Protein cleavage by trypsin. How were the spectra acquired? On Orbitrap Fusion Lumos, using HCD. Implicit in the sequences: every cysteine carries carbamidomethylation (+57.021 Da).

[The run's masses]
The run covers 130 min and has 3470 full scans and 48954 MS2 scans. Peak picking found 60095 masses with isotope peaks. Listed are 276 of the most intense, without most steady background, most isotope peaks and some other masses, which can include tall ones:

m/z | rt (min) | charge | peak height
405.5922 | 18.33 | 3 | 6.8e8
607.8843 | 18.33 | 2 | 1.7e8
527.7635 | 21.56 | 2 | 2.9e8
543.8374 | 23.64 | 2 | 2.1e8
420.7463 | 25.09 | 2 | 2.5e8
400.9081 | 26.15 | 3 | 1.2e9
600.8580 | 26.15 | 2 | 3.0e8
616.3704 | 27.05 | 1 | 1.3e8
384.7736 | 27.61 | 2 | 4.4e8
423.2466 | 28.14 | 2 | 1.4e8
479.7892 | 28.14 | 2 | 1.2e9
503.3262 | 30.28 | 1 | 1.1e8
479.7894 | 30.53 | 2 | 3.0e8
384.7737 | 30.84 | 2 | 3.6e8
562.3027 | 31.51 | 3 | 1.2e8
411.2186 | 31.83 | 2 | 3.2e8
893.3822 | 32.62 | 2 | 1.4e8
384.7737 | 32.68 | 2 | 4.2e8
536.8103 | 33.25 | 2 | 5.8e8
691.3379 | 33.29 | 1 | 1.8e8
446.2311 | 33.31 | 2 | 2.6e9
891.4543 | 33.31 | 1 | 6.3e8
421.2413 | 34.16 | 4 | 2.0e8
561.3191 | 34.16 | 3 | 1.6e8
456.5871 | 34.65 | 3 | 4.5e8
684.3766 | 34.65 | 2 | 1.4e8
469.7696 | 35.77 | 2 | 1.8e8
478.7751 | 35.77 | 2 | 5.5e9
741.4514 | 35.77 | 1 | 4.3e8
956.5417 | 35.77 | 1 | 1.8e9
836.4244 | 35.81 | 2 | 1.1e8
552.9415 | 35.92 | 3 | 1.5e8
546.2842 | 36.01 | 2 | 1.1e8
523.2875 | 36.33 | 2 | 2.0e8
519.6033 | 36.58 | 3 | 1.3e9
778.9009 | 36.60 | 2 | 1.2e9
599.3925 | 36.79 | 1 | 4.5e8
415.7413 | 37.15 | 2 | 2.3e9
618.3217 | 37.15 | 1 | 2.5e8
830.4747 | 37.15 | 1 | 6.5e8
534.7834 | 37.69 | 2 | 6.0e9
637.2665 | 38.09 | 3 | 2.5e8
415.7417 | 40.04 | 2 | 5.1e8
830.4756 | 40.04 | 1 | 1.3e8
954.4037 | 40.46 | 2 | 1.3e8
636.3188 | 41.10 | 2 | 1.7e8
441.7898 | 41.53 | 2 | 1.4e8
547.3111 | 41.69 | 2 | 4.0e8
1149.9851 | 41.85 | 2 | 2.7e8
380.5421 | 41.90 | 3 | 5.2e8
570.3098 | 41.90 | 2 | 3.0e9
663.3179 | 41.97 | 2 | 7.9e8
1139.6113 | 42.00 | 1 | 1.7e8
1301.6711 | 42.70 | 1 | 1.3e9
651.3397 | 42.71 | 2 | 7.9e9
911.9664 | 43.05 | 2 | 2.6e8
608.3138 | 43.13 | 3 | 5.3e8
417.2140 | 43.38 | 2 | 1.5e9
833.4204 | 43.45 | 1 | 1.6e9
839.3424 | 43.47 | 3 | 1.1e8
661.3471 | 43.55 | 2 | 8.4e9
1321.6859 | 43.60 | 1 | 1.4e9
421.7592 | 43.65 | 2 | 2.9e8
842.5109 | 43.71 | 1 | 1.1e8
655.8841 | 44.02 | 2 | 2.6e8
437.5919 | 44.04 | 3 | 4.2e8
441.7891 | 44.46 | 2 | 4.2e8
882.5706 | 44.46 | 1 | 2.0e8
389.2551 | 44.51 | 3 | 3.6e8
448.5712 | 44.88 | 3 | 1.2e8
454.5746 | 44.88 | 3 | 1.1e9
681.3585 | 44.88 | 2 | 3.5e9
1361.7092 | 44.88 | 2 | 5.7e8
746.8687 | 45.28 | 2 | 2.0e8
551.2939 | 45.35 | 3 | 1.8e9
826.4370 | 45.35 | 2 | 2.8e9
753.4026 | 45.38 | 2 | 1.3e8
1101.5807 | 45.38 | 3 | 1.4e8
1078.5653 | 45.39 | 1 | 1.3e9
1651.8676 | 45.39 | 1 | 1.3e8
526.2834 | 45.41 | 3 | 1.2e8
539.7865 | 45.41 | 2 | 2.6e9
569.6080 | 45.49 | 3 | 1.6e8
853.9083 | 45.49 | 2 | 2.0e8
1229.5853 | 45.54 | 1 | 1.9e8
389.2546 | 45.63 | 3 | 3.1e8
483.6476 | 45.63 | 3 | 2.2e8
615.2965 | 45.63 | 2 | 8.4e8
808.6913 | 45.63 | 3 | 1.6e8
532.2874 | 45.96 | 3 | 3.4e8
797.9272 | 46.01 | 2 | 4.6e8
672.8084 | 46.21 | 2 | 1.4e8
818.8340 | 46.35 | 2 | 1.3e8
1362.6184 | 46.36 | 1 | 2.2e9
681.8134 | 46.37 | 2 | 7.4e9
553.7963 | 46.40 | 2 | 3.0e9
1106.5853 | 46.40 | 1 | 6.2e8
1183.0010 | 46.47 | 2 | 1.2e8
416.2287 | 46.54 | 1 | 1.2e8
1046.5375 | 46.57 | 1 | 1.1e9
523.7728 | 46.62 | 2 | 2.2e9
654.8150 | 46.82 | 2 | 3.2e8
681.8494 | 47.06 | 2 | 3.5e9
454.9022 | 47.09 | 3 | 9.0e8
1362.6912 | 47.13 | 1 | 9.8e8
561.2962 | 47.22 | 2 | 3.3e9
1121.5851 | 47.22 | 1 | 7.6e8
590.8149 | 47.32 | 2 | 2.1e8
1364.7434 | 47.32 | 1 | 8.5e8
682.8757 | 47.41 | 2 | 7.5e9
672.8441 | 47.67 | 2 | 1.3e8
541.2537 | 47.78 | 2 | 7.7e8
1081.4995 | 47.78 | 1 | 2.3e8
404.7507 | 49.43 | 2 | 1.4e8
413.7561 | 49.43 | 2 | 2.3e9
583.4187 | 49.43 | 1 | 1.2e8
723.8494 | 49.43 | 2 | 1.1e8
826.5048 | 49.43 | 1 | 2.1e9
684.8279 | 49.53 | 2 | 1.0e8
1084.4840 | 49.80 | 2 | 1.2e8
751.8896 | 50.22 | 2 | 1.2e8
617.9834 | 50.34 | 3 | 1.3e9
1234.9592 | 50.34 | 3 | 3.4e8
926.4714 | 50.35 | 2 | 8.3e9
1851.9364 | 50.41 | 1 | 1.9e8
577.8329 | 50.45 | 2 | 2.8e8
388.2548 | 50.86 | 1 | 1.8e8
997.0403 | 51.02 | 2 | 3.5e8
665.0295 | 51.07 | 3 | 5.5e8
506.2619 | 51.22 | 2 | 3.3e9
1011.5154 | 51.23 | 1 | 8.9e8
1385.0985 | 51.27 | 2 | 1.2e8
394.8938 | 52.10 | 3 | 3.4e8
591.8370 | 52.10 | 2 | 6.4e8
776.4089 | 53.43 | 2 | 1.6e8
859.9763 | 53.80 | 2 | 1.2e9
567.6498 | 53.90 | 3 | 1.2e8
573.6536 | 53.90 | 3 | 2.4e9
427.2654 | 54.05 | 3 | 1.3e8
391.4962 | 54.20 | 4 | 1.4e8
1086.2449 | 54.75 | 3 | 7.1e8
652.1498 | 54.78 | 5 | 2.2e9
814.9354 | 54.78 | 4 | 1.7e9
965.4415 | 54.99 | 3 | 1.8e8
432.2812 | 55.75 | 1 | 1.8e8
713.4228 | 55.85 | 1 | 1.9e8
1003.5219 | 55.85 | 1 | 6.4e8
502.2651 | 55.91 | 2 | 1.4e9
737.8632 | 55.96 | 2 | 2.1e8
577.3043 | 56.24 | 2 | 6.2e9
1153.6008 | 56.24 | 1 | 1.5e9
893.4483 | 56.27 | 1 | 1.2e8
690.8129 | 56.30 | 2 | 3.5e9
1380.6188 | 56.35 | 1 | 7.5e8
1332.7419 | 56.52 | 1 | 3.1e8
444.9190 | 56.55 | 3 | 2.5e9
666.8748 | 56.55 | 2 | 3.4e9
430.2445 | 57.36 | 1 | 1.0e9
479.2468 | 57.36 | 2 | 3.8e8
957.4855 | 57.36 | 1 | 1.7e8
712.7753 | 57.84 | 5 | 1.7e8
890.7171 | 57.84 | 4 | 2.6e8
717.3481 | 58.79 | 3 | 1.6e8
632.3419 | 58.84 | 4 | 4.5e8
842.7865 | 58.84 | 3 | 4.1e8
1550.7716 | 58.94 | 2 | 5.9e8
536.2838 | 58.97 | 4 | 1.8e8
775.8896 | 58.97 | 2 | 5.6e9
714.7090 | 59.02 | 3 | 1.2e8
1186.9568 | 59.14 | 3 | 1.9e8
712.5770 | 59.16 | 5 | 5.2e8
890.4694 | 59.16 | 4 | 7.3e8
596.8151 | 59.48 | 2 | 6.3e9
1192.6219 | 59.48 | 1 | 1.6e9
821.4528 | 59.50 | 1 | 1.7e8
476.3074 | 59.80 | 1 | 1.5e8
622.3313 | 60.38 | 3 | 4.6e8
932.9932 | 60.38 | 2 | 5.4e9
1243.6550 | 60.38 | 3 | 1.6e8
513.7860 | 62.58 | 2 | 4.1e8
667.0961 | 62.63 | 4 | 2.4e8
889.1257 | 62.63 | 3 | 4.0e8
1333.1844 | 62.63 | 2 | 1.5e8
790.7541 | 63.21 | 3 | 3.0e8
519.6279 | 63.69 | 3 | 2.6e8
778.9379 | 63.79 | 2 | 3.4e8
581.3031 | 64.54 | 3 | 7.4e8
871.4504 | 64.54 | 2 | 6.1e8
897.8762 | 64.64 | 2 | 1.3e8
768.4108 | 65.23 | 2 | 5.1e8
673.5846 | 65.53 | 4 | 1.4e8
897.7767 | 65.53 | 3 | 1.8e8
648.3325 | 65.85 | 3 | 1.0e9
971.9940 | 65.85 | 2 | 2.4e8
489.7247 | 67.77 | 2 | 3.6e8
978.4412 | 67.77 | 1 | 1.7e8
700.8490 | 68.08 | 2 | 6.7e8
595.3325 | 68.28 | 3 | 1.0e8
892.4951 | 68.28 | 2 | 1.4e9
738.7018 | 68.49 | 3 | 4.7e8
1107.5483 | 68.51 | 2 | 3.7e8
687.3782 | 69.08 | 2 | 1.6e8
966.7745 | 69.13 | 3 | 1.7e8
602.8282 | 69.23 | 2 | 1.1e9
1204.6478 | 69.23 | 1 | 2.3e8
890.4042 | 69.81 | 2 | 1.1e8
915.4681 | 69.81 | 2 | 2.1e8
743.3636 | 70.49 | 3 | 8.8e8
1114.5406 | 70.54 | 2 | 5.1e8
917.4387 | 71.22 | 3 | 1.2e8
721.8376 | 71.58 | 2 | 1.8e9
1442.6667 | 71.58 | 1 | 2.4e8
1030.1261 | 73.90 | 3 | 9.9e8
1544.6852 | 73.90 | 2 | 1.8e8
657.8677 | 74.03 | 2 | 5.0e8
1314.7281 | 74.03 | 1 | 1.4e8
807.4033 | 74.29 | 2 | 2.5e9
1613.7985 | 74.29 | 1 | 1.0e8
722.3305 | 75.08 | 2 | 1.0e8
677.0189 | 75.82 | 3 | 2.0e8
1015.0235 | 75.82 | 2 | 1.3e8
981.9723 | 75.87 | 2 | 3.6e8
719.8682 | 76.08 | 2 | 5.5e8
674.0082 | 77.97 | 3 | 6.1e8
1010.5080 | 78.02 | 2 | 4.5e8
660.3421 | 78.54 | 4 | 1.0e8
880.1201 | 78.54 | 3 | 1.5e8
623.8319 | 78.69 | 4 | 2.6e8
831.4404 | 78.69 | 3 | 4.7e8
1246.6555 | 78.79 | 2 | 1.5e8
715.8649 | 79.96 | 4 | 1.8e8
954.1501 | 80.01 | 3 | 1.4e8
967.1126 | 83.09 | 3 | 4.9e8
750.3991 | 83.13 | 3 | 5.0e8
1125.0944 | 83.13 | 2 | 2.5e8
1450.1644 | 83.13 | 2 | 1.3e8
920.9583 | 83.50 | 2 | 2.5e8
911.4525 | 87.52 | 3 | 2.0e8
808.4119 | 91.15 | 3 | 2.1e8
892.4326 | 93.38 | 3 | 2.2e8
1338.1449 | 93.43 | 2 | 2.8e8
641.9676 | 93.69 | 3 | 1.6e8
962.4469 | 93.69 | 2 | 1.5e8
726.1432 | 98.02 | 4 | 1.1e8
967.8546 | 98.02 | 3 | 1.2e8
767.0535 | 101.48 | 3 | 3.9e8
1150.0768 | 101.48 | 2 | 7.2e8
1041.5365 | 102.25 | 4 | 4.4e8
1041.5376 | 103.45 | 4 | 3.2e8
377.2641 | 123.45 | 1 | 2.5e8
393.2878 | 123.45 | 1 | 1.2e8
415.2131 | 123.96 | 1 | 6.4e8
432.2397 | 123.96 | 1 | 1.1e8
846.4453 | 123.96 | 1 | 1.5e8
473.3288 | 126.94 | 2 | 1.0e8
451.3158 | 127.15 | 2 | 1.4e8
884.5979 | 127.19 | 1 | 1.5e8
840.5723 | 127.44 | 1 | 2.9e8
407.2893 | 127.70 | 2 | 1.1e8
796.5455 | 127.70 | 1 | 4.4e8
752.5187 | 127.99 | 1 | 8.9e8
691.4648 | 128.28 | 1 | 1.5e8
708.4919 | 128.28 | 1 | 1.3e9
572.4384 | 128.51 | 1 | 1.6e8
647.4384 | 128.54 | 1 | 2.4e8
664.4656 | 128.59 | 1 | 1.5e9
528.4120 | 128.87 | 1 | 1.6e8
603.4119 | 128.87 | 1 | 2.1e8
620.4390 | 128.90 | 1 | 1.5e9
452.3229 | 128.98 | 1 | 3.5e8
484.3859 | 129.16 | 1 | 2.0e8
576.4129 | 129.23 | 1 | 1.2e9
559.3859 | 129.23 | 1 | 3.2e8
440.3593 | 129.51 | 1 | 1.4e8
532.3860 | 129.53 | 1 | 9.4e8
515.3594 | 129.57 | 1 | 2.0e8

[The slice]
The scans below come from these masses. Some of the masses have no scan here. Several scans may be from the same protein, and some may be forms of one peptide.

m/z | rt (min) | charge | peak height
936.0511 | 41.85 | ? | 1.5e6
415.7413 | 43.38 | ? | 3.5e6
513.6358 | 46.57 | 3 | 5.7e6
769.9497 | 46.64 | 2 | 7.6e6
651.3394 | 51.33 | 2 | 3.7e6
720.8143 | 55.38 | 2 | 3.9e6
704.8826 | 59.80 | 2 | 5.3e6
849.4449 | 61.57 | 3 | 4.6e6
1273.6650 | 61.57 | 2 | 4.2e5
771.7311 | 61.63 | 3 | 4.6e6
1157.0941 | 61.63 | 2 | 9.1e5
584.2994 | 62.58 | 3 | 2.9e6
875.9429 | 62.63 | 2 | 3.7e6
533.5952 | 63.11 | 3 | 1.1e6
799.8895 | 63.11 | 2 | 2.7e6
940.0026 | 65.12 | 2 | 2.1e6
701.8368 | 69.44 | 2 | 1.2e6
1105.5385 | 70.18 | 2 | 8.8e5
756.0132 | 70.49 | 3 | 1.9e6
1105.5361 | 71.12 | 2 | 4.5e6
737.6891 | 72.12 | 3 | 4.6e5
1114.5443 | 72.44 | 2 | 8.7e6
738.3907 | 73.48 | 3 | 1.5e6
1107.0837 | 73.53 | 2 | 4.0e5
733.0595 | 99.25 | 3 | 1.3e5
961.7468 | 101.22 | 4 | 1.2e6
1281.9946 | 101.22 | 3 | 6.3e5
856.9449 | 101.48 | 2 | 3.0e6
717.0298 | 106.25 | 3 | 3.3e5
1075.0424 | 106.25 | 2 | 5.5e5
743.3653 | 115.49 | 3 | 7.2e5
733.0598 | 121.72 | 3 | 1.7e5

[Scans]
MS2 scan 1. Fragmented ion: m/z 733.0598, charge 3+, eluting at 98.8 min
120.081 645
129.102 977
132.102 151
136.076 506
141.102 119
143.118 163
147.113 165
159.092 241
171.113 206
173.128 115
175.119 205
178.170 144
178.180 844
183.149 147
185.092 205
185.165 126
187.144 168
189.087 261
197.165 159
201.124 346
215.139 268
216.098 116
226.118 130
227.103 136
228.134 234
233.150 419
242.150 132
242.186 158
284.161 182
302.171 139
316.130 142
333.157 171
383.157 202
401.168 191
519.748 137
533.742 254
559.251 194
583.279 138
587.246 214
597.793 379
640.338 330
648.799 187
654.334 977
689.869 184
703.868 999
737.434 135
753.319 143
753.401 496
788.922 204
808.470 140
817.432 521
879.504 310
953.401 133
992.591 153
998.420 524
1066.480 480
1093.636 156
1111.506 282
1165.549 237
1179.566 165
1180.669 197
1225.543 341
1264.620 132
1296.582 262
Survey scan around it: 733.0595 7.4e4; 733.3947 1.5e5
Best candidate: KLPETGTHDSAGLVVAGLMSTL, probability 90%
Identified fragments:
132.10: y1
233.15: y2
242.19: b2
597.79: b12^2+
654.33: b13^2+
703.87: b14^2+
753.40: b15^2+
788.92: b16^2+
817.43: b17^2+
215.14: y2-H2O
302.17: y3-H2O
216.10: internal-SAG
228.13: internal-VAG
242.15: internal-AGL

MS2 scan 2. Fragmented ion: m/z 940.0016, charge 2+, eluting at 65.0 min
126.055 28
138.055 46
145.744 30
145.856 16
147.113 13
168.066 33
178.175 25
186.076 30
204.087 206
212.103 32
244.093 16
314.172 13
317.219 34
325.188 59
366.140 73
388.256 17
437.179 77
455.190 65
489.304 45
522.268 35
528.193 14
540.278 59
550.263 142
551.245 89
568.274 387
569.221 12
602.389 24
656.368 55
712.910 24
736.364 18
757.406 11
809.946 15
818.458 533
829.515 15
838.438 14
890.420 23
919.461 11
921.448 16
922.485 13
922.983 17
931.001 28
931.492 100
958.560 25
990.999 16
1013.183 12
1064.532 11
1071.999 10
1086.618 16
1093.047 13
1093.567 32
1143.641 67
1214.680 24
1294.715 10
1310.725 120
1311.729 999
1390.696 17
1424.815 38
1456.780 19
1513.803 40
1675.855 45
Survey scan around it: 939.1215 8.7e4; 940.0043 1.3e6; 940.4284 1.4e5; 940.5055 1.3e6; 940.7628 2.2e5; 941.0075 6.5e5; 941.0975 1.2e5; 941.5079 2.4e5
Best candidate: unassigned

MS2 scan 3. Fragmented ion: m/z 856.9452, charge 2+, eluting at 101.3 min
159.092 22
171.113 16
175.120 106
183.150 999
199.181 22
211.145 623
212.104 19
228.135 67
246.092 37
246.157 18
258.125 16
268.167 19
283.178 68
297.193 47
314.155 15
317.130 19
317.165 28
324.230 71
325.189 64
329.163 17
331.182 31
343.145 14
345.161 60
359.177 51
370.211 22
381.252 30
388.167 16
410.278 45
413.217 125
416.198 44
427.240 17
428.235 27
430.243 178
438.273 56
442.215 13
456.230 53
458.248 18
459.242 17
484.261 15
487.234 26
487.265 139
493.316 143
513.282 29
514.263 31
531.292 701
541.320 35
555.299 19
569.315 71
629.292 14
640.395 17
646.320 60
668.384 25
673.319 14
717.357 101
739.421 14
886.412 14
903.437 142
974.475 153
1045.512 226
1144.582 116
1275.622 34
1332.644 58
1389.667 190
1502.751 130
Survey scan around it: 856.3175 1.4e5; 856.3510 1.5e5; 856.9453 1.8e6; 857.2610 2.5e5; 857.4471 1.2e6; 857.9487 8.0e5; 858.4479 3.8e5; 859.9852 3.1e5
Best candidate: PIIGGMVAAWADTPSAR, probability 99%
Identified fragments:
175.12: y1
246.16: y2
430.24: y4
531.29: y5
646.32: y6
717.36: y7
903.44: y8
974.48: y9
1045.51: y10
1144.58: y11
1275.62: y12
1332.64: y13
1389.67: y14
1502.75: y15
211.15: b2
324.23: b3
381.25: b4
438.27: b5
569.32: b6
668.38: b7
739.42: b8
413.22: y4-NH3
513.28: y5-H2O
514.26: y5-NH3
629.29: y6-NH3
886.41: y8-NH3
183.15: a2
410.28: a5
541.32: a6
171.11: internal-IG
228.14: internal-IGG
246.09: internal-GGM
258.13: internal-AW
329.16: internal-AAW
345.16: internal-GGMV
359.18: internal-IGGM
428.24: internal-VAAW
159.09: Imm-W

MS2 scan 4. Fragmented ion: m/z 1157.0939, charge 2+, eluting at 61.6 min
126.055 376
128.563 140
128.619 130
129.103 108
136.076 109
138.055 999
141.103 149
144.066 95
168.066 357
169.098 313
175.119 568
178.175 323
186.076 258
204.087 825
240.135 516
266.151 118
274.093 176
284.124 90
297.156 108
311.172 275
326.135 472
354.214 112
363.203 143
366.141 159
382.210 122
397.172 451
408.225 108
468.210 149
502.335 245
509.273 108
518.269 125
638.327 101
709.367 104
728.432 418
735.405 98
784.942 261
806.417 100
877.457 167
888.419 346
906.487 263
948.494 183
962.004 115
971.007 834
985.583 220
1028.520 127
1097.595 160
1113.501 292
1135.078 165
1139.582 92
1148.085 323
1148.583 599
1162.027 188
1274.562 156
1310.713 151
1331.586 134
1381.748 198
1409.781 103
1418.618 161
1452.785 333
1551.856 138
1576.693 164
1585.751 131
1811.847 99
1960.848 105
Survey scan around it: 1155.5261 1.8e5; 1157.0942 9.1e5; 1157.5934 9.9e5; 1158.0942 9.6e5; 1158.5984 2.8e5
Best candidate: GSLDENEVAANVETRPELITR, probability 90%
Identified fragments:
175.12: y1
502.34: y4
728.43: y6
985.58: y8
735.41: y13^2+
784.94: y14^2+
906.49: y16^2+
971.01: y17^2+
1028.52: y18^2+
1585.75: b15
1811.85: b17
1097.60: y9-NH3
1310.71: y11-NH3
1381.75: y12-NH3
1452.79: y13-NH3
1551.86: y14-NH3
962.00: y17-H2O^2+
240.14: b3-H2O
1148.09: prec-H2O^2+
1148.58: prec-NH3^2+

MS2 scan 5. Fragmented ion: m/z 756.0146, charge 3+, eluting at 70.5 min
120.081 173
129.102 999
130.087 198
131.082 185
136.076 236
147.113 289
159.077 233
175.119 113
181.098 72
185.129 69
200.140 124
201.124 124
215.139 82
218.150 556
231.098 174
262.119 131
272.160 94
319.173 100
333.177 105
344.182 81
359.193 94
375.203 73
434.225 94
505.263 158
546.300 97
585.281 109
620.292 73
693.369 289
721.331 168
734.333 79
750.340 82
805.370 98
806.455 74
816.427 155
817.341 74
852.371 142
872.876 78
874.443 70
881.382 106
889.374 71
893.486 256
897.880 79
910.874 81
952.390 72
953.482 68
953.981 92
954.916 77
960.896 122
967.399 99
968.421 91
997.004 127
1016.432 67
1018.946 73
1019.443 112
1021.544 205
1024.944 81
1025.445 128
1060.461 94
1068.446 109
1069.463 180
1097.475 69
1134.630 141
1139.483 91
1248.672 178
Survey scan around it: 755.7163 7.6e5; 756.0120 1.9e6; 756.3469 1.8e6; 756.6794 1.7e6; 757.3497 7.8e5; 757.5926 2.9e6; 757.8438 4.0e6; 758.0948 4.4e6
Best candidate: KTEIFNIGLDEYANDATDAK and a calcium ion in place of two protons (+37.947 Da), position not fixed by the fragments, probability 90%
Identified fragments:
147.11: y1
218.15: y2
333.18: y3
434.23: y4
505.26: y5
620.29: y6
734.33: y7
805.37: y8
1097.48: y10
897.88: y16^2+
1018.95: y18^2+
1069.46: y19^2+
359.19: b3
585.28: b10^2+
881.38: b15^2+
1024.94: b18^2+
1060.46: b19^2+
129.10: y1-H2O
130.09: y1-NH3
200.14: y2-H2O
201.12: y2-NH3
889.37: y16-NH3^2+
872.88: b15-NH3^2+
1016.43: b18-NH3^2+
750.34: prec-NH3^3+
344.18: internal-TEI
375.20: internal-IFN
120.08: Imm-F
136.08: Imm-Y
1019.44: y18^2+ iso1
1025.45: b18^2+ iso1

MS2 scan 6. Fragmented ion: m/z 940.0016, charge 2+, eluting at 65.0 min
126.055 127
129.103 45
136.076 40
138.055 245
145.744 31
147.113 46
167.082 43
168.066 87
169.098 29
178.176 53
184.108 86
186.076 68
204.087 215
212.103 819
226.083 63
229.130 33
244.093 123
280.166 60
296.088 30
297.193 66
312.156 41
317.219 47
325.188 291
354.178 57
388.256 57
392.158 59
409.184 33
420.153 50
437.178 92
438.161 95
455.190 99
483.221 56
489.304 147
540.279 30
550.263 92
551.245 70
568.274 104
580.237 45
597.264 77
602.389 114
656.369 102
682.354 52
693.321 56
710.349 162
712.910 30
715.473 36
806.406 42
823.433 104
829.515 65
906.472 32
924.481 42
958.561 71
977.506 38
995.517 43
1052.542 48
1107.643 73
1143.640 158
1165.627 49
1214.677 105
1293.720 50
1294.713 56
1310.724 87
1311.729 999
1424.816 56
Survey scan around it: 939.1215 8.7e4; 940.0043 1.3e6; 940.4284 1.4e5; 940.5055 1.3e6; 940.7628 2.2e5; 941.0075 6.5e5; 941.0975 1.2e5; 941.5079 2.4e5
Best candidate: none found

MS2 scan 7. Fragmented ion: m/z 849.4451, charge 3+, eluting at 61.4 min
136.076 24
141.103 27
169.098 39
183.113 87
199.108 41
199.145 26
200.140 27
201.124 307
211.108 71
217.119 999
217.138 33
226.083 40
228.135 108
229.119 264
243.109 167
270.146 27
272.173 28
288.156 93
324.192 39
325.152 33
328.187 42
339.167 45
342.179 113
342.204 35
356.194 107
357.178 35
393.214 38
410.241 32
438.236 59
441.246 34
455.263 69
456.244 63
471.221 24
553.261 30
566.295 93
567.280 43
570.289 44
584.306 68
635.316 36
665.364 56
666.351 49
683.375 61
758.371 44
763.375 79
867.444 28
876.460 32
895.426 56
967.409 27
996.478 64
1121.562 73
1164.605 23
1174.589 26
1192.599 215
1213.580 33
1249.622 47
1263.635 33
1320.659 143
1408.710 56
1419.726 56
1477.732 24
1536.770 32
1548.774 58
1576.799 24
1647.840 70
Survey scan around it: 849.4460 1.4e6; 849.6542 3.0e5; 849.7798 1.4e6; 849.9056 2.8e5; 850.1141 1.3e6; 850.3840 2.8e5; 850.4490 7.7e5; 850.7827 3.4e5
Best candidate: EVINQVVEVGAPVTHKGDESGLAPT, probability 90%
Identified fragments:
217.12: y2
288.16: y3
1408.71: y14
1536.77: y16
229.12: b2
342.20: b3
456.24: b4
584.31: b5
683.38: b6
199.11: y2-H2O
270.15: y3-H2O
211.11: b2-H2O
324.19: b3-H2O
438.24: b4-H2O
566.30: b5-H2O
567.28: b5-NH3
665.36: b6-H2O
666.35: b6-NH3
201.12: a2
141.10: internal-AP-CO
169.10: internal-AP
199.15: internal-VV
200.14: internal-IN-CO
228.14: internal-IN
243.11: internal-NQ
328.19: internal-VVE
342.18: internal-NQV
356.19: internal-INQ
357.18: internal-EVGA
441.25: internal-NQVV
455.26: internal-VINQ

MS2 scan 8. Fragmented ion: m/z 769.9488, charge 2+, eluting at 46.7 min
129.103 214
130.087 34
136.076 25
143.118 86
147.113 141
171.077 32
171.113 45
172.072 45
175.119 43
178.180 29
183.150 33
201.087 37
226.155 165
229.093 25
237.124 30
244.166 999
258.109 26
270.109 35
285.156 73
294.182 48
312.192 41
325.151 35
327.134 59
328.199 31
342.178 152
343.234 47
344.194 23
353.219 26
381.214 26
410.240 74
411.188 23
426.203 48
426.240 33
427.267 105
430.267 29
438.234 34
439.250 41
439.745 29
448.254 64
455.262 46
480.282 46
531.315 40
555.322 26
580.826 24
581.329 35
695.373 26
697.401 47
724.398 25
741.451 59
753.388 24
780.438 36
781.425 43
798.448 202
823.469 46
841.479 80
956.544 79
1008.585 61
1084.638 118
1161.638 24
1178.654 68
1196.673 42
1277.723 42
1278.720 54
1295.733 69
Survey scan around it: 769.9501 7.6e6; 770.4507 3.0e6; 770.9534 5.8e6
Best candidate: GLNGIKNTPITSVPK, probability 99%
Identified fragments:
147.11: y1
244.17: y2
343.23: y3
430.27: y4
531.32: y5
741.45: y7
956.54: y9
1084.64: y10
171.11: b2
285.16: b3
342.18: b4
455.26: b5
697.40: b7
798.45: b8
448.25: b9^2+
1008.59: b10
555.32: b11^2+
1196.67: b12
1295.73: b13
129.10: y1-H2O
130.09: y1-NH3
226.16: y2-H2O
325.15: b4-NH3
438.23: b5-NH3
780.44: b8-H2O
781.43: b8-NH3
439.25: b9-H2O^2+
439.75: b9-NH3^2+
1178.65: b12-H2O
1277.72: b13-H2O
143.12: a2
427.27: a5
172.07: internal-NG
294.18: internal-TPI-H2O
312.19: internal-TPI
344.19: internal-KNT
1278.72: b13-H2O iso1

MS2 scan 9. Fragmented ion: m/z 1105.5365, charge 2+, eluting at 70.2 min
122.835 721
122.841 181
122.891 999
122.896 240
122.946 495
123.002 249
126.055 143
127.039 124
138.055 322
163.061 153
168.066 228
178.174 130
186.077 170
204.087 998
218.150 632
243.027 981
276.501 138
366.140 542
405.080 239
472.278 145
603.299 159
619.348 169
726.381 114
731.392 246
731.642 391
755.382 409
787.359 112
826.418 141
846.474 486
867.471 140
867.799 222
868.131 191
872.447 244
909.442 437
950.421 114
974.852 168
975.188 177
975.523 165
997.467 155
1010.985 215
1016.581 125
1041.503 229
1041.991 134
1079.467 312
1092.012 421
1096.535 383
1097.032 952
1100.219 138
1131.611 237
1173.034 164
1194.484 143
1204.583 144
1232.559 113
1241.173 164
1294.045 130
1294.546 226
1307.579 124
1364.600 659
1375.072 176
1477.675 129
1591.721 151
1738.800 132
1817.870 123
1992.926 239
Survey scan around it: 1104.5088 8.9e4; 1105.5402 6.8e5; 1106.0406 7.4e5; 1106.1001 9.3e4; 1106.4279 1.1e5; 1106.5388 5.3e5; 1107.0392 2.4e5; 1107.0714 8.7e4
Best candidate: KTEIFNIGLDEYAND[-18.0106]ATDAK, probability 40% / KTEIFNIGLDEYANDATD[-18.0106]AK, probability 40% / KTEIFNIGLDEYANDAT[-18.0106]DAK, probability 5%
Identified fragments for the first candidate:
218.15: y2
787.36: y8
950.42: y9
1079.47: y10
1194.48: y11
1307.58: y12
1364.60: y13
1477.68: y14
1591.72: y15
1738.80: y16
472.28: b4
619.35: b5
846.47: b7
1016.58: b9
1131.61: b10
1992.93: b18
1096.54: prec-H2O^2+
1097.03: prec-NH3^2+

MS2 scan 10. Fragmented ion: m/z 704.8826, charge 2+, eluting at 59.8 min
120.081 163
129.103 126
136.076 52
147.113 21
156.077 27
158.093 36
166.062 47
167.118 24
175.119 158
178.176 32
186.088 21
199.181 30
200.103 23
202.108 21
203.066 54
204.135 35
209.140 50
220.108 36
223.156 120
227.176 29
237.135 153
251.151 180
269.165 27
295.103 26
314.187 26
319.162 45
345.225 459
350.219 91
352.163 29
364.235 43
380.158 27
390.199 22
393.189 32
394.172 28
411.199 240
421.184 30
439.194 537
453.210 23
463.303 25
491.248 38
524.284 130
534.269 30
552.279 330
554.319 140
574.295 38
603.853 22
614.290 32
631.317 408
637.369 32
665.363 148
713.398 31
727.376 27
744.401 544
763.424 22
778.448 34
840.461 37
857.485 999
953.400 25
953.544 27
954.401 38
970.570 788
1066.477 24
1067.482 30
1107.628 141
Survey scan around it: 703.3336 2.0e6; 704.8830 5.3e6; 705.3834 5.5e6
Best candidate: SDVHLLLGNDGLR, probability 99%
Identified fragments:
175.12: y1
345.23: y3
574.30: y5
631.32: y6
744.40: y7
857.49: y8
970.57: y9
1107.63: y10
554.32: y10^2+
603.85: y11^2+
203.07: b2
439.19: b4
552.28: b5
665.36: b6
778.45: b7
158.09: y1-NH3
614.29: y6-NH3
727.38: y7-NH3
840.46: y8-NH3
953.54: y9-NH3
421.18: b4-H2O
534.27: b5-H2O
411.20: a4
524.28: a5
637.37: a6
199.18: internal-LL-CO
209.14: internal-VH-CO
223.16: internal-HL-CO
227.18: internal-LL
237.14: internal-VH
251.15: internal-HL
350.22: internal-VHL
352.16: internal-DVH
364.24: internal-HLL
463.30: internal-VHLL

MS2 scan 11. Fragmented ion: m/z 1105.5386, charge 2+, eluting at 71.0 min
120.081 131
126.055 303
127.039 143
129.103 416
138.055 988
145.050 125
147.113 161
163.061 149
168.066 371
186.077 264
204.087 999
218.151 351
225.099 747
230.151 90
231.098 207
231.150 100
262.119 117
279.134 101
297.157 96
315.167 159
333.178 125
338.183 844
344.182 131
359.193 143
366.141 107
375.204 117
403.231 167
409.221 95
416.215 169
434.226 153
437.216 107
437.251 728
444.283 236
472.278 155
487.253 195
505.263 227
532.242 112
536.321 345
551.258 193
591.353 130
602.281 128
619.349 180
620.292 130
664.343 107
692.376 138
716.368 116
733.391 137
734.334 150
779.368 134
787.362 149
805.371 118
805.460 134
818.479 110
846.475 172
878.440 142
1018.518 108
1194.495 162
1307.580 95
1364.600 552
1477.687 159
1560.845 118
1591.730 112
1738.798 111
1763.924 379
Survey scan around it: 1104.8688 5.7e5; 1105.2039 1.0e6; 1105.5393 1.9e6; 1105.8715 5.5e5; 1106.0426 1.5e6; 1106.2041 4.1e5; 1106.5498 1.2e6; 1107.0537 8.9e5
Best candidate: no reliable match

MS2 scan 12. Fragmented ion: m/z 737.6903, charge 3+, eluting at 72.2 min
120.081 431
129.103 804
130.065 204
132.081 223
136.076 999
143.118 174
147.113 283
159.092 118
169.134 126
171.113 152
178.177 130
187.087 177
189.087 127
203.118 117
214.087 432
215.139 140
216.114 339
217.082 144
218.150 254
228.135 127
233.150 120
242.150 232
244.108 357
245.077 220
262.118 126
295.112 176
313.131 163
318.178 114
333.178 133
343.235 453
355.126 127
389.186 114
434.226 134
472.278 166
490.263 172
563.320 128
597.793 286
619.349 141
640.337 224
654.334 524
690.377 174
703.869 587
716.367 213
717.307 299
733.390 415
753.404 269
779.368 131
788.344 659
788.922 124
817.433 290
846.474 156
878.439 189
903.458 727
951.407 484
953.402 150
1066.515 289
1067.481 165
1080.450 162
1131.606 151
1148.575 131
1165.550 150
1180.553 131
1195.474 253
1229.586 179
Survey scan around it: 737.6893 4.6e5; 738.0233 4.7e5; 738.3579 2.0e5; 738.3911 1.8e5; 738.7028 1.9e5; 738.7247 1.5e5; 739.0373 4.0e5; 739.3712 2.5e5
Relative to scan 5, the neutral mass is about 54.97 Da lighter. Shared peaks include scan 5's y1, y2, y3 and y4.
Best candidate: KTEIFNIGLDEYAN[-17.0265]DATDAK, probability 70%
Identified fragments:
147.11: y1
218.15: y2
333.18: y3
434.23: y4
717.31: y7
788.34: y8
951.41: y9
1080.45: y10
1195.47: y11
472.28: b4
619.35: b5
733.39: b6
846.47: b7
1131.61: b10
129.10: y1-H2O
716.37: b6-NH3
355.13: internal-AN[-17.0265]DA
120.08: Imm-F
136.08: Imm-Y

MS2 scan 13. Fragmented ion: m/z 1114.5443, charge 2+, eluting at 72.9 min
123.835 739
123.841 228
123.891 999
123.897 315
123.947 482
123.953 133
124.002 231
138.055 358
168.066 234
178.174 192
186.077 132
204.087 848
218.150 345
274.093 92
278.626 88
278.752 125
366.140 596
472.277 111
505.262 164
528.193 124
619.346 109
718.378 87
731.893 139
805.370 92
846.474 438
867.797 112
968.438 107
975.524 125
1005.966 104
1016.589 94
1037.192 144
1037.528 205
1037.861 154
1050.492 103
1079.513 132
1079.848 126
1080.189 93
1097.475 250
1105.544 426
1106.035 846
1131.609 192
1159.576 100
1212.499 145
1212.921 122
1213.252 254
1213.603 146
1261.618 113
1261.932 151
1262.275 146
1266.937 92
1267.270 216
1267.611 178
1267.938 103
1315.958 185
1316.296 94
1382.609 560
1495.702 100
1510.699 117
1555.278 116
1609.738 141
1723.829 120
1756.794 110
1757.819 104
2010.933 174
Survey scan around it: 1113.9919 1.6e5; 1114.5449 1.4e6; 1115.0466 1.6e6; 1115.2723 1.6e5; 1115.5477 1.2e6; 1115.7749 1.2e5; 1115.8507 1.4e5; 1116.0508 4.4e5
Relative to scan 5, the neutral mass is about 37.95 Da lighter. Recurring here: that scan's y2, y5, y8 and y10. Moved by the same mass, divided by the ion's charge: scan 5's b18^2+ to 1005.97, y19^2+ to 1050.49.
Best candidate: KTEIFNIGLDEYANDATDAK, probability 99%
Identified fragments:
218.15: y2
505.26: y5
805.37: y8
968.44: y9
1097.48: y10
1212.50: y11
1382.61: y13
1495.70: y14
1609.74: y15
1756.79: y16
1050.49: y19^2+
472.28: b4
619.35: b5
846.47: b7
1016.59: b9
1131.61: b10
1723.83: b15
2010.93: b18
1005.97: b18^2+
1105.54: prec-H2O^2+
1106.04: prec-NH3^2+

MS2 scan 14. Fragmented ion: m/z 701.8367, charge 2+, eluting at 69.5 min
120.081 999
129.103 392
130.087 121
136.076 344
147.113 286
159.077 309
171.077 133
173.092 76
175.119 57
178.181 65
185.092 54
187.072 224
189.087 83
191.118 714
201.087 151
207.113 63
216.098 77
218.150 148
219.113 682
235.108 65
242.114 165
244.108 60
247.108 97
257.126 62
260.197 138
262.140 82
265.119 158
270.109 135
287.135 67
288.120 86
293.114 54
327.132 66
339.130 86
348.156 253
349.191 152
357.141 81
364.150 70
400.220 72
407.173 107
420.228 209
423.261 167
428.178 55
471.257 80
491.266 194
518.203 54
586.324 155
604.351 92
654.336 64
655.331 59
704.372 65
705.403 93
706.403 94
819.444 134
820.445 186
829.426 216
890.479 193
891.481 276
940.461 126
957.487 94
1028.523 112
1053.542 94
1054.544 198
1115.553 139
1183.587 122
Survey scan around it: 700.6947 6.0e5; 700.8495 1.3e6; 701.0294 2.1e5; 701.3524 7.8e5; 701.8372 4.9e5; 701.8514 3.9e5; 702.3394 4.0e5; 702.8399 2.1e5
Best candidate: DATSAQGWYYLK, probability 99%
Identified fragments:
147.11: y1
260.20: y2
423.26: y3
586.32: y4
829.43: y6
957.49: y7
1028.52: y8
1115.55: y9
187.07: b2
288.12: b3
129.10: y1-H2O
130.09: y1-NH3
940.46: y7-NH3
270.11: b3-H2O
357.14: b4-H2O
428.18: b5-H2O
159.08: a2
257.13: internal-AQG
287.14: internal-SAQ
407.17: internal-GWY
136.08: Imm-Y

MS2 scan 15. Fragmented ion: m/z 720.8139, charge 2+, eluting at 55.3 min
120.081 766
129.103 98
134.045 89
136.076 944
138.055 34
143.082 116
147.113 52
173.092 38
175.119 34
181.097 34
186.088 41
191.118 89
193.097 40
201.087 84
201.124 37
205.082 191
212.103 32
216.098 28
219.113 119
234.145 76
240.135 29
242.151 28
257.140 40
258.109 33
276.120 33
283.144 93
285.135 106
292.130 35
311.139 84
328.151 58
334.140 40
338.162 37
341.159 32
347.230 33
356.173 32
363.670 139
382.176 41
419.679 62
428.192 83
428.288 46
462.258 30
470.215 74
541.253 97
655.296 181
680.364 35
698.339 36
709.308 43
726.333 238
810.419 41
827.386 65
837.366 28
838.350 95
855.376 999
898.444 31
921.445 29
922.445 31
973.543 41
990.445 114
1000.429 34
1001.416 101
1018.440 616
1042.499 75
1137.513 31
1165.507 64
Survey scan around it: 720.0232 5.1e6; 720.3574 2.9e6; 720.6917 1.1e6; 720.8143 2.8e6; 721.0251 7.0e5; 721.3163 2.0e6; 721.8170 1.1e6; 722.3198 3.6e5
Best candidate: HFANANAEYFAAD, probability 99%
Identified fragments:
134.05: y1
205.08: y2
276.12: y3
285.14: b2
356.17: b3
470.22: b4
541.25: b5
655.30: b6
328.15: b6^2+
726.33: b7
363.67: b7^2+
855.38: b8
428.19: b8^2+
1018.44: b9
1165.51: b10
258.11: y3-H2O
338.16: b3-H2O
709.31: b7-NH3
837.37: b8-H2O
838.35: b8-NH3
419.68: b8-NH3^2+
1000.43: b9-H2O
1001.42: b9-NH3
257.14: a2
698.34: a7
827.39: a8
990.45: a9
1137.51: a10
143.08: internal-AA
173.09: internal-AE-CO
186.09: internal-AN
191.12: internal-FA-CO
201.09: internal-AE
219.11: internal-FA
283.14: internal-YF-CO
311.14: internal-YF
382.18: internal-YFA
120.08: Imm-F
136.08: Imm-Y

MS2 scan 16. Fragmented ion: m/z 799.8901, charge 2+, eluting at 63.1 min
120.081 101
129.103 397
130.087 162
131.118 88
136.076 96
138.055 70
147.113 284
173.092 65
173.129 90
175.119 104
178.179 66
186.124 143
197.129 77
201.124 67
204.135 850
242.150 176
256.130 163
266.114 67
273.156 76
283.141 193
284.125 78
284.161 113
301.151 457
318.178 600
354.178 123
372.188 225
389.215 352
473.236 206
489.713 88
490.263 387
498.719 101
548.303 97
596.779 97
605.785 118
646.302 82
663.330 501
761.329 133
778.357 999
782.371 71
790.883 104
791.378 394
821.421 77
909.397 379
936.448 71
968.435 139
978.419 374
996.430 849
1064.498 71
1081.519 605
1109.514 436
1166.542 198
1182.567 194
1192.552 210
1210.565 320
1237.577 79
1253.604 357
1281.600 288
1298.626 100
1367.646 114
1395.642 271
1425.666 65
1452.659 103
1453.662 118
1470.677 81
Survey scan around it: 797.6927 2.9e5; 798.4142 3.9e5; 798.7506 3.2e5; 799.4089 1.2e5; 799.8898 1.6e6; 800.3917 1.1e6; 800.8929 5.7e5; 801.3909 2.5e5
Best candidate: RFMLDDMSITANGK, probability 99%
Identified fragments:
147.11: y1
204.14: y2
318.18: y3
389.22: y4
490.26: y5
821.42: y8
936.45: y9
548.30: b4
663.33: b5
778.36: b6
909.40: b7
996.43: b8
498.72: b8^2+
1109.51: b9
1210.57: b10
605.79: b10^2+
1281.60: b11
1395.64: b12
1452.66: b13
129.10: y1-H2O
130.09: y1-NH3
186.12: y2-H2O
301.15: y3-NH3
372.19: y4-NH3
473.24: y5-NH3
646.30: b5-NH3
761.33: b6-NH3
978.42: b8-H2O
489.71: b8-H2O^2+
1192.55: b10-H2O
596.78: b10-H2O^2+
968.44: a8
1081.52: a9
1182.57: a10
1253.60: a11
1367.65: a12
790.88: prec-H2O^2+
791.38: prec-NH3^2+
173.09: internal-TA
173.13: internal-SI-CO
201.12: internal-SI
120.08: Imm-F
1453.66: b13 iso1

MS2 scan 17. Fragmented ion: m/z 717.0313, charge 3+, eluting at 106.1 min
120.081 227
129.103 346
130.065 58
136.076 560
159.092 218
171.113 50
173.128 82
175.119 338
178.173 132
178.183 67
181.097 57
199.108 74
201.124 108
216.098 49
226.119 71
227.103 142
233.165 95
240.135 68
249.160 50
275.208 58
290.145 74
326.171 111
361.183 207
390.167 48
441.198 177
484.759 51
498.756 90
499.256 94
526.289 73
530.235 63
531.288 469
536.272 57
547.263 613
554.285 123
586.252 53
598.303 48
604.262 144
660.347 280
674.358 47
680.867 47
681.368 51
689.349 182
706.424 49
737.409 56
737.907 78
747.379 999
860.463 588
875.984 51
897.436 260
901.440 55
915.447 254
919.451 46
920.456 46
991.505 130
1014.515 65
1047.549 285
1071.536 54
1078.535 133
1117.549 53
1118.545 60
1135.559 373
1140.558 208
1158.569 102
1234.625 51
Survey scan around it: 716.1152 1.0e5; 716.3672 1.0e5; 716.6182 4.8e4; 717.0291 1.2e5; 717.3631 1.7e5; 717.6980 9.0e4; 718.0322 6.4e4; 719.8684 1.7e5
Best candidate: YPEVDLPTVGSMLSIWADR, probability 99%
Identified fragments:
175.12: y1
290.15: y2
361.18: y3
181.10: y3^2+
547.26: y4
660.35: y5
747.38: y6
860.46: y7
991.51: y8
1078.54: y9
1135.56: y10
1234.63: y11
390.17: b3
604.26: b5
915.45: b8
1014.52: b9
1071.54: b10
1158.57: b11
530.24: y4-NH3
1117.55: y10-H2O
586.25: b5-H2O
897.44: b8-H2O
1140.56: b11-H2O
171.11: internal-PT-CO
173.13: internal-TV-CO
199.11: internal-PT
201.12: internal-TV
227.10: internal-PE
326.17: internal-PEV
441.20: internal-PEVD
554.29: internal-PEVDL
136.08: Imm-Y
159.09: Imm-W
1118.55: y10-H2O iso1

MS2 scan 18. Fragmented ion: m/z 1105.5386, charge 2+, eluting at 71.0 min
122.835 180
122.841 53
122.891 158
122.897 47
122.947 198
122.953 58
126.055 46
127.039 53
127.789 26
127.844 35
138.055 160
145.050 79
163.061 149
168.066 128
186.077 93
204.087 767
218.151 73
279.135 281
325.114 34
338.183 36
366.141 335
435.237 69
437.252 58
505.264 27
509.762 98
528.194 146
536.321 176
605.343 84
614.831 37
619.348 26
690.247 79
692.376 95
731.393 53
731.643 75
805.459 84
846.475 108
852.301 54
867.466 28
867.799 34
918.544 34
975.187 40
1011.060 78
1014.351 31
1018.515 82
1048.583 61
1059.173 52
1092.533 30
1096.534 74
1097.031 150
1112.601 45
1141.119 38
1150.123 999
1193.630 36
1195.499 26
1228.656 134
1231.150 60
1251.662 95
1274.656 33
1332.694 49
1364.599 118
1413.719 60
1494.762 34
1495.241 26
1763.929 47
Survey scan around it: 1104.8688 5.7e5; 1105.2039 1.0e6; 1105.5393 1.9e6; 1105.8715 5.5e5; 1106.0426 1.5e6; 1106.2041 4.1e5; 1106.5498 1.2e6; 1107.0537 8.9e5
Best candidate: none found

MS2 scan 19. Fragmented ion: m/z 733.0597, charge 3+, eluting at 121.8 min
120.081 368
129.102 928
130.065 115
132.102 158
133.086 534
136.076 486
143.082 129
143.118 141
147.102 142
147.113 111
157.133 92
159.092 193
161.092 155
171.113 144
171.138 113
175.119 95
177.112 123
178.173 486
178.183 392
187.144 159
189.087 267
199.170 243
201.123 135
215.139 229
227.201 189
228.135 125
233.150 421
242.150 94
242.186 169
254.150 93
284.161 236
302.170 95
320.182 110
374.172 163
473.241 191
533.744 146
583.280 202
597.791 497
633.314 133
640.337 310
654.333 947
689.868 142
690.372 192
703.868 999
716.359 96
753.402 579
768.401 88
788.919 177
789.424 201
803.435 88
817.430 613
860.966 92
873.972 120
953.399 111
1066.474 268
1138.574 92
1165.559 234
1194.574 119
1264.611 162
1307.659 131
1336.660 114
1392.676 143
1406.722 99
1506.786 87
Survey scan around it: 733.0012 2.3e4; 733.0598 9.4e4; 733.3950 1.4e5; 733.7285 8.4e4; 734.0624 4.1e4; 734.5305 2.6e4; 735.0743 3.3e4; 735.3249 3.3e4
Same precursor as scan 1, but 23 min later. Recurring here: that scan's b12^2+, b13^2+, b14^2+, b15^2+, b16^2+, b17^2+, y1 and y2.
Best candidate: KLPETGTHDSAGLVVAGLMSTL, probability 99%
Identified fragments:
132.10: y1
233.15: y2
320.18: y3
242.19: b2
1194.57: b12
597.79: b12^2+
1307.66: b13
654.33: b13^2+
1406.72: b14
703.87: b14^2+
753.40: b15^2+
788.92: b16^2+
817.43: b17^2+
873.97: b18^2+
215.14: y2-H2O
302.17: y3-H2O
228.14: internal-VAG
242.15: internal-AGL
789.42: b16^2+ iso1

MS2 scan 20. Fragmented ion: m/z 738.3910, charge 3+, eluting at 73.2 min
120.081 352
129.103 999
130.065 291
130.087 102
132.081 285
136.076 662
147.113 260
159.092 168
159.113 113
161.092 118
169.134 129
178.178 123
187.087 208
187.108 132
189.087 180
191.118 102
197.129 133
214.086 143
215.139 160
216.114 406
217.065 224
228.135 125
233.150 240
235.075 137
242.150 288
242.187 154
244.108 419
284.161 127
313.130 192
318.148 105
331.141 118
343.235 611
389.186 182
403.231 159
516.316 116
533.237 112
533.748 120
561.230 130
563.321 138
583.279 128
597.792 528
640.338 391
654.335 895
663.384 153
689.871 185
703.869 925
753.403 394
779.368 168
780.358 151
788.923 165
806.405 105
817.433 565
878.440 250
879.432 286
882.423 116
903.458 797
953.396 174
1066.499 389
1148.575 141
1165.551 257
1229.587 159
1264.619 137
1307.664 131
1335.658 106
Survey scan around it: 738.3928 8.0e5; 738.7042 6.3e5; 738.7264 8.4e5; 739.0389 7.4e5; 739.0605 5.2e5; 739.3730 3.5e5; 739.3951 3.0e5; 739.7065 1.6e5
Relative to scan 1, this peptide measures about 15.99 Da heavier. Shared peaks include that scan's b2, b12^2+, b13^2+, b14^2+, b15^2+, b16^2+, b17^2+ and y2.
Best candidate: KLPETGTHDSAGLVVAGLM[+15.9949]STL, probability 90%
Identified fragments:
233.15: y2
242.19: b2
597.79: b12^2+
1307.66: b13
654.34: b13^2+
703.87: b14^2+
753.40: b15^2+
788.92: b16^2+
817.43: b17^2+
215.14: y2-H2O
228.14: internal-VAG
242.15: internal-AGL
318.15: internal-GLM[+15.9949]
389.19: internal-AGLM[+15.9949]

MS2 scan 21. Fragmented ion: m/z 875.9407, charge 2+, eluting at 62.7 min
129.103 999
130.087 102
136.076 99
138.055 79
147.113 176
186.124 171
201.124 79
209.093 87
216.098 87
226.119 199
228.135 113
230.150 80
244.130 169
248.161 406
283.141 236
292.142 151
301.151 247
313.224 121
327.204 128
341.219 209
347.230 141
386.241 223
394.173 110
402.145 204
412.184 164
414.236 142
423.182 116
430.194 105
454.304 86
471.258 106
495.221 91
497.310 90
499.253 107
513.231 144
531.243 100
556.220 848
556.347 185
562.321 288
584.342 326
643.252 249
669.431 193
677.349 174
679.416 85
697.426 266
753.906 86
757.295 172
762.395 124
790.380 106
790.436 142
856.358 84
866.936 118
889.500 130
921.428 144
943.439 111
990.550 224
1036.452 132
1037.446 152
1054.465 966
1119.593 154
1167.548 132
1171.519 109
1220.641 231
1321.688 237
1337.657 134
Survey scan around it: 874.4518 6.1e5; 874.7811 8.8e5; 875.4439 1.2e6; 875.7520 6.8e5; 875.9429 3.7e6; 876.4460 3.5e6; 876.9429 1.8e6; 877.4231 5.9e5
Best candidate: DKGIGLIPTVNSPGHMD, probability 99%
Identified fragments:
402.15: y3
556.22: y5
643.25: y6
757.30: y7
856.36: y8
1054.47: y10
1167.55: y11
1337.66: y13
244.13: b2
301.15: b3
414.24: b4
471.26: b5
584.34: b6
697.43: b7
1036.45: y10-H2O
1037.45: y10-NH3
226.12: b2-H2O
283.14: b3-H2O
679.42: b7-H2O
386.24: a4
556.35: a6
669.43: a7
866.94: prec-H2O^2+
186.12: internal-KG
201.12: internal-TV
228.14: internal-GIG
292.14: internal-PGH
341.22: internal-GIGL
423.18: internal-PGHM
499.25: internal-PTVNS

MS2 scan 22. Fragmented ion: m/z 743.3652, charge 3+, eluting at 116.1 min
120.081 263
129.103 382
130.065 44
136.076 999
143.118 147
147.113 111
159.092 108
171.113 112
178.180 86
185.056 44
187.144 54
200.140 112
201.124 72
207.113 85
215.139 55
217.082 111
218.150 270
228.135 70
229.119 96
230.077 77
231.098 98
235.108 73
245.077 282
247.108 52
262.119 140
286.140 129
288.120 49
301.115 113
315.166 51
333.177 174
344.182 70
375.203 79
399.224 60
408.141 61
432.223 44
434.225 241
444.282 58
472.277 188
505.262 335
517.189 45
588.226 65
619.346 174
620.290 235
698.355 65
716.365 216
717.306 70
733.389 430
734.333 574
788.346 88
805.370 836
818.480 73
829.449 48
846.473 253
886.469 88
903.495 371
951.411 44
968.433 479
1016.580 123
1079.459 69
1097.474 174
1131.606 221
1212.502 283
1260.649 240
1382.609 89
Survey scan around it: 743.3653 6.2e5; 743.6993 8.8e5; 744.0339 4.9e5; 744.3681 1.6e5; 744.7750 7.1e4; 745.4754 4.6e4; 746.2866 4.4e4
The same neutral mass as scan 13, in a different charge state, but 43 min later. Shared peaks include scan 13's b10, y2, y5, y8, y9, y10, y11 and y13.
Best candidate: KTEIFNIGLDEYANDATDAK, probability 99%
Identified fragments:
147.11: y1
218.15: y2
333.18: y3
434.23: y4
505.26: y5
620.29: y6
734.33: y7
805.37: y8
968.43: y9
1097.47: y10
1212.50: y11
1382.61: y13
472.28: b4
619.35: b5
733.39: b6
846.47: b7
903.50: b8
1016.58: b9
1131.61: b10
1260.65: b11
129.10: y1-H2O
200.14: y2-H2O
201.12: y2-NH3
315.17: y3-H2O
717.31: y7-NH3
788.35: y8-NH3
951.41: y9-NH3
1079.46: y10-H2O
716.37: b6-NH3
829.45: b7-NH3
886.47: b8-NH3
444.28: a4
818.48: a7
143.12: internal-IG-CO
171.11: internal-IG
207.11: internal-YA-CO
217.08: internal-TD
228.14: internal-NI
229.12: internal-LD
230.08: internal-ND
231.10: internal-TE
235.11: internal-YA
245.08: internal-DE
262.12: internal-FN
286.14: internal-GLD
288.12: internal-DAT
301.12: internal-AND
344.18: internal-TEI
375.20: internal-IFN
399.22: internal-IGLD
408.14: internal-DEY
432.22: internal-FNIG
120.08: Imm-F
136.08: Imm-Y

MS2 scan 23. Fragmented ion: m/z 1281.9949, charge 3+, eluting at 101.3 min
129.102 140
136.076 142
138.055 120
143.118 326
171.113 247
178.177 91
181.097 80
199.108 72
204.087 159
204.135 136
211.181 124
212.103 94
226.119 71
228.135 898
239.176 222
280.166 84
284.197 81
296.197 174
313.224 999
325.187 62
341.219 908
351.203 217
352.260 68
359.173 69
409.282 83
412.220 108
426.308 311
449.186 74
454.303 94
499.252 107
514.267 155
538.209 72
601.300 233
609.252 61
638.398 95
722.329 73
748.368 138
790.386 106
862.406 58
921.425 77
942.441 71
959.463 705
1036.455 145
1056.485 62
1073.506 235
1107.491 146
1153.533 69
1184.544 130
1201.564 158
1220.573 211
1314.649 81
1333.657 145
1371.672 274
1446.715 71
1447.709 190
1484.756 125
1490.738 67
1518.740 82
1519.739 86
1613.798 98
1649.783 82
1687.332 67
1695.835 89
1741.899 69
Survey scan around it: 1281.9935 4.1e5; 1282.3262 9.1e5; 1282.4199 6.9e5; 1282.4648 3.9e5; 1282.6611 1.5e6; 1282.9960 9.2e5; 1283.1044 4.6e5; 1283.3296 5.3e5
Best candidate: GIGLIPTVNSPGHMDAILNAMKELGIQNPNFSYFGK, probability 99%
Identified fragments:
204.14: y2
351.20: y3
514.27: y4
601.30: y5
748.37: y6
862.41: y7
959.46: y8
1073.51: y9
1201.56: y10
1314.65: y11
1371.67: y12
1484.76: y13
1613.80: y14
1741.90: y15
1446.72: y26^2+
1695.84: y31^2+
171.11: b2
228.14: b3
341.22: b4
454.30: b5
129.10: y1-H2O
942.44: y8-NH3
1056.49: y9-NH3
1184.54: y10-NH3
1687.33: y31-NH3^2+
143.12: a2
313.22: a4
426.31: a5
181.10: internal-PT-H2O
199.11: internal-PT
212.10: internal-NP
284.20: internal-IGL
359.17: internal-PNF
412.22: internal-PTVN
499.25: internal-PTVNS
538.21: internal-PGHMD
136.08: Imm-Y

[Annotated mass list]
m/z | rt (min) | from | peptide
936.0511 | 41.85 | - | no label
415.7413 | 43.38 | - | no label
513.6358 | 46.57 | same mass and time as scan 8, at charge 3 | GLNGIKNTPITSVPK
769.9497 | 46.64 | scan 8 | GLNGIKNTPITSVPK
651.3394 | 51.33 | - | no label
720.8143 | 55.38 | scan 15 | HFANANAEYFAAD
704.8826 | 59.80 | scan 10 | SDVHLLLGNDGLR
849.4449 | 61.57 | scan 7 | EVINQVVEVGAPVTHKGDESGLAPT
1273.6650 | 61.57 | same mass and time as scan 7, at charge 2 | EVINQVVEVGAPVTHKGDESGLAPT
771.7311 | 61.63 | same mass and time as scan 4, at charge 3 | GSLDENEVAANVETRPELITR
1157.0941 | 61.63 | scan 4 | GSLDENEVAANVETRPELITR
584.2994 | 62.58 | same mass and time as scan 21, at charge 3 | DKGIGLIPTVNSPGHMD
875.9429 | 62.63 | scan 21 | DKGIGLIPTVNSPGHMD
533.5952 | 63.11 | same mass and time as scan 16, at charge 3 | RFMLDDMSITANGK
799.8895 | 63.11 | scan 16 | RFMLDDMSITANGK
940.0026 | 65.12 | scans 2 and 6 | no label
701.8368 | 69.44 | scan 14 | DATSAQGWYYLK
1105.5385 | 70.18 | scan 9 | KTEIFNIGLDEYAND[-18.0106]ATDAK (site uncertain)
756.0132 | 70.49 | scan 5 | KTEIFNIGLDEYANDATDAK, carrying a calcium ion in place of two protons (+37.947 Da) at an undetermined site
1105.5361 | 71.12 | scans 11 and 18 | no label
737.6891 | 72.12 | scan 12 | KTEIFNIGLDEYAN[-17.0265]DATDAK (uncertain)
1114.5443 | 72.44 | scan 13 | KTEIFNIGLDEYANDATDAK
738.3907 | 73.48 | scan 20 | KLPETGTHDSAGLVVAGLM[+15.9949]STL
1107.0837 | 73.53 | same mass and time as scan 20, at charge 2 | KLPETGTHDSAGLVVAGLM[+15.9949]STL
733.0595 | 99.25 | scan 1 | KLPETGTHDSAGLVVAGLMSTL
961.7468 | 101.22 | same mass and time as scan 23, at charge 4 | GIGLIPTVNSPGHMDAILNAMKELGIQNPNFSYFGK
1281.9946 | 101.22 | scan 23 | GIGLIPTVNSPGHMDAILNAMKELGIQNPNFSYFGK
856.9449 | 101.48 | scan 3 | PIIGGMVAAWADTPSAR
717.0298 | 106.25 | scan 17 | YPEVDLPTVGSMLSIWADR
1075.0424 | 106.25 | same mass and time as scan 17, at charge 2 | YPEVDLPTVGSMLSIWADR
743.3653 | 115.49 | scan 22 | KTEIFNIGLDEYANDATDAK
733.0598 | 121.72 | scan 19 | KLPETGTHDSAGLVVAGLMSTL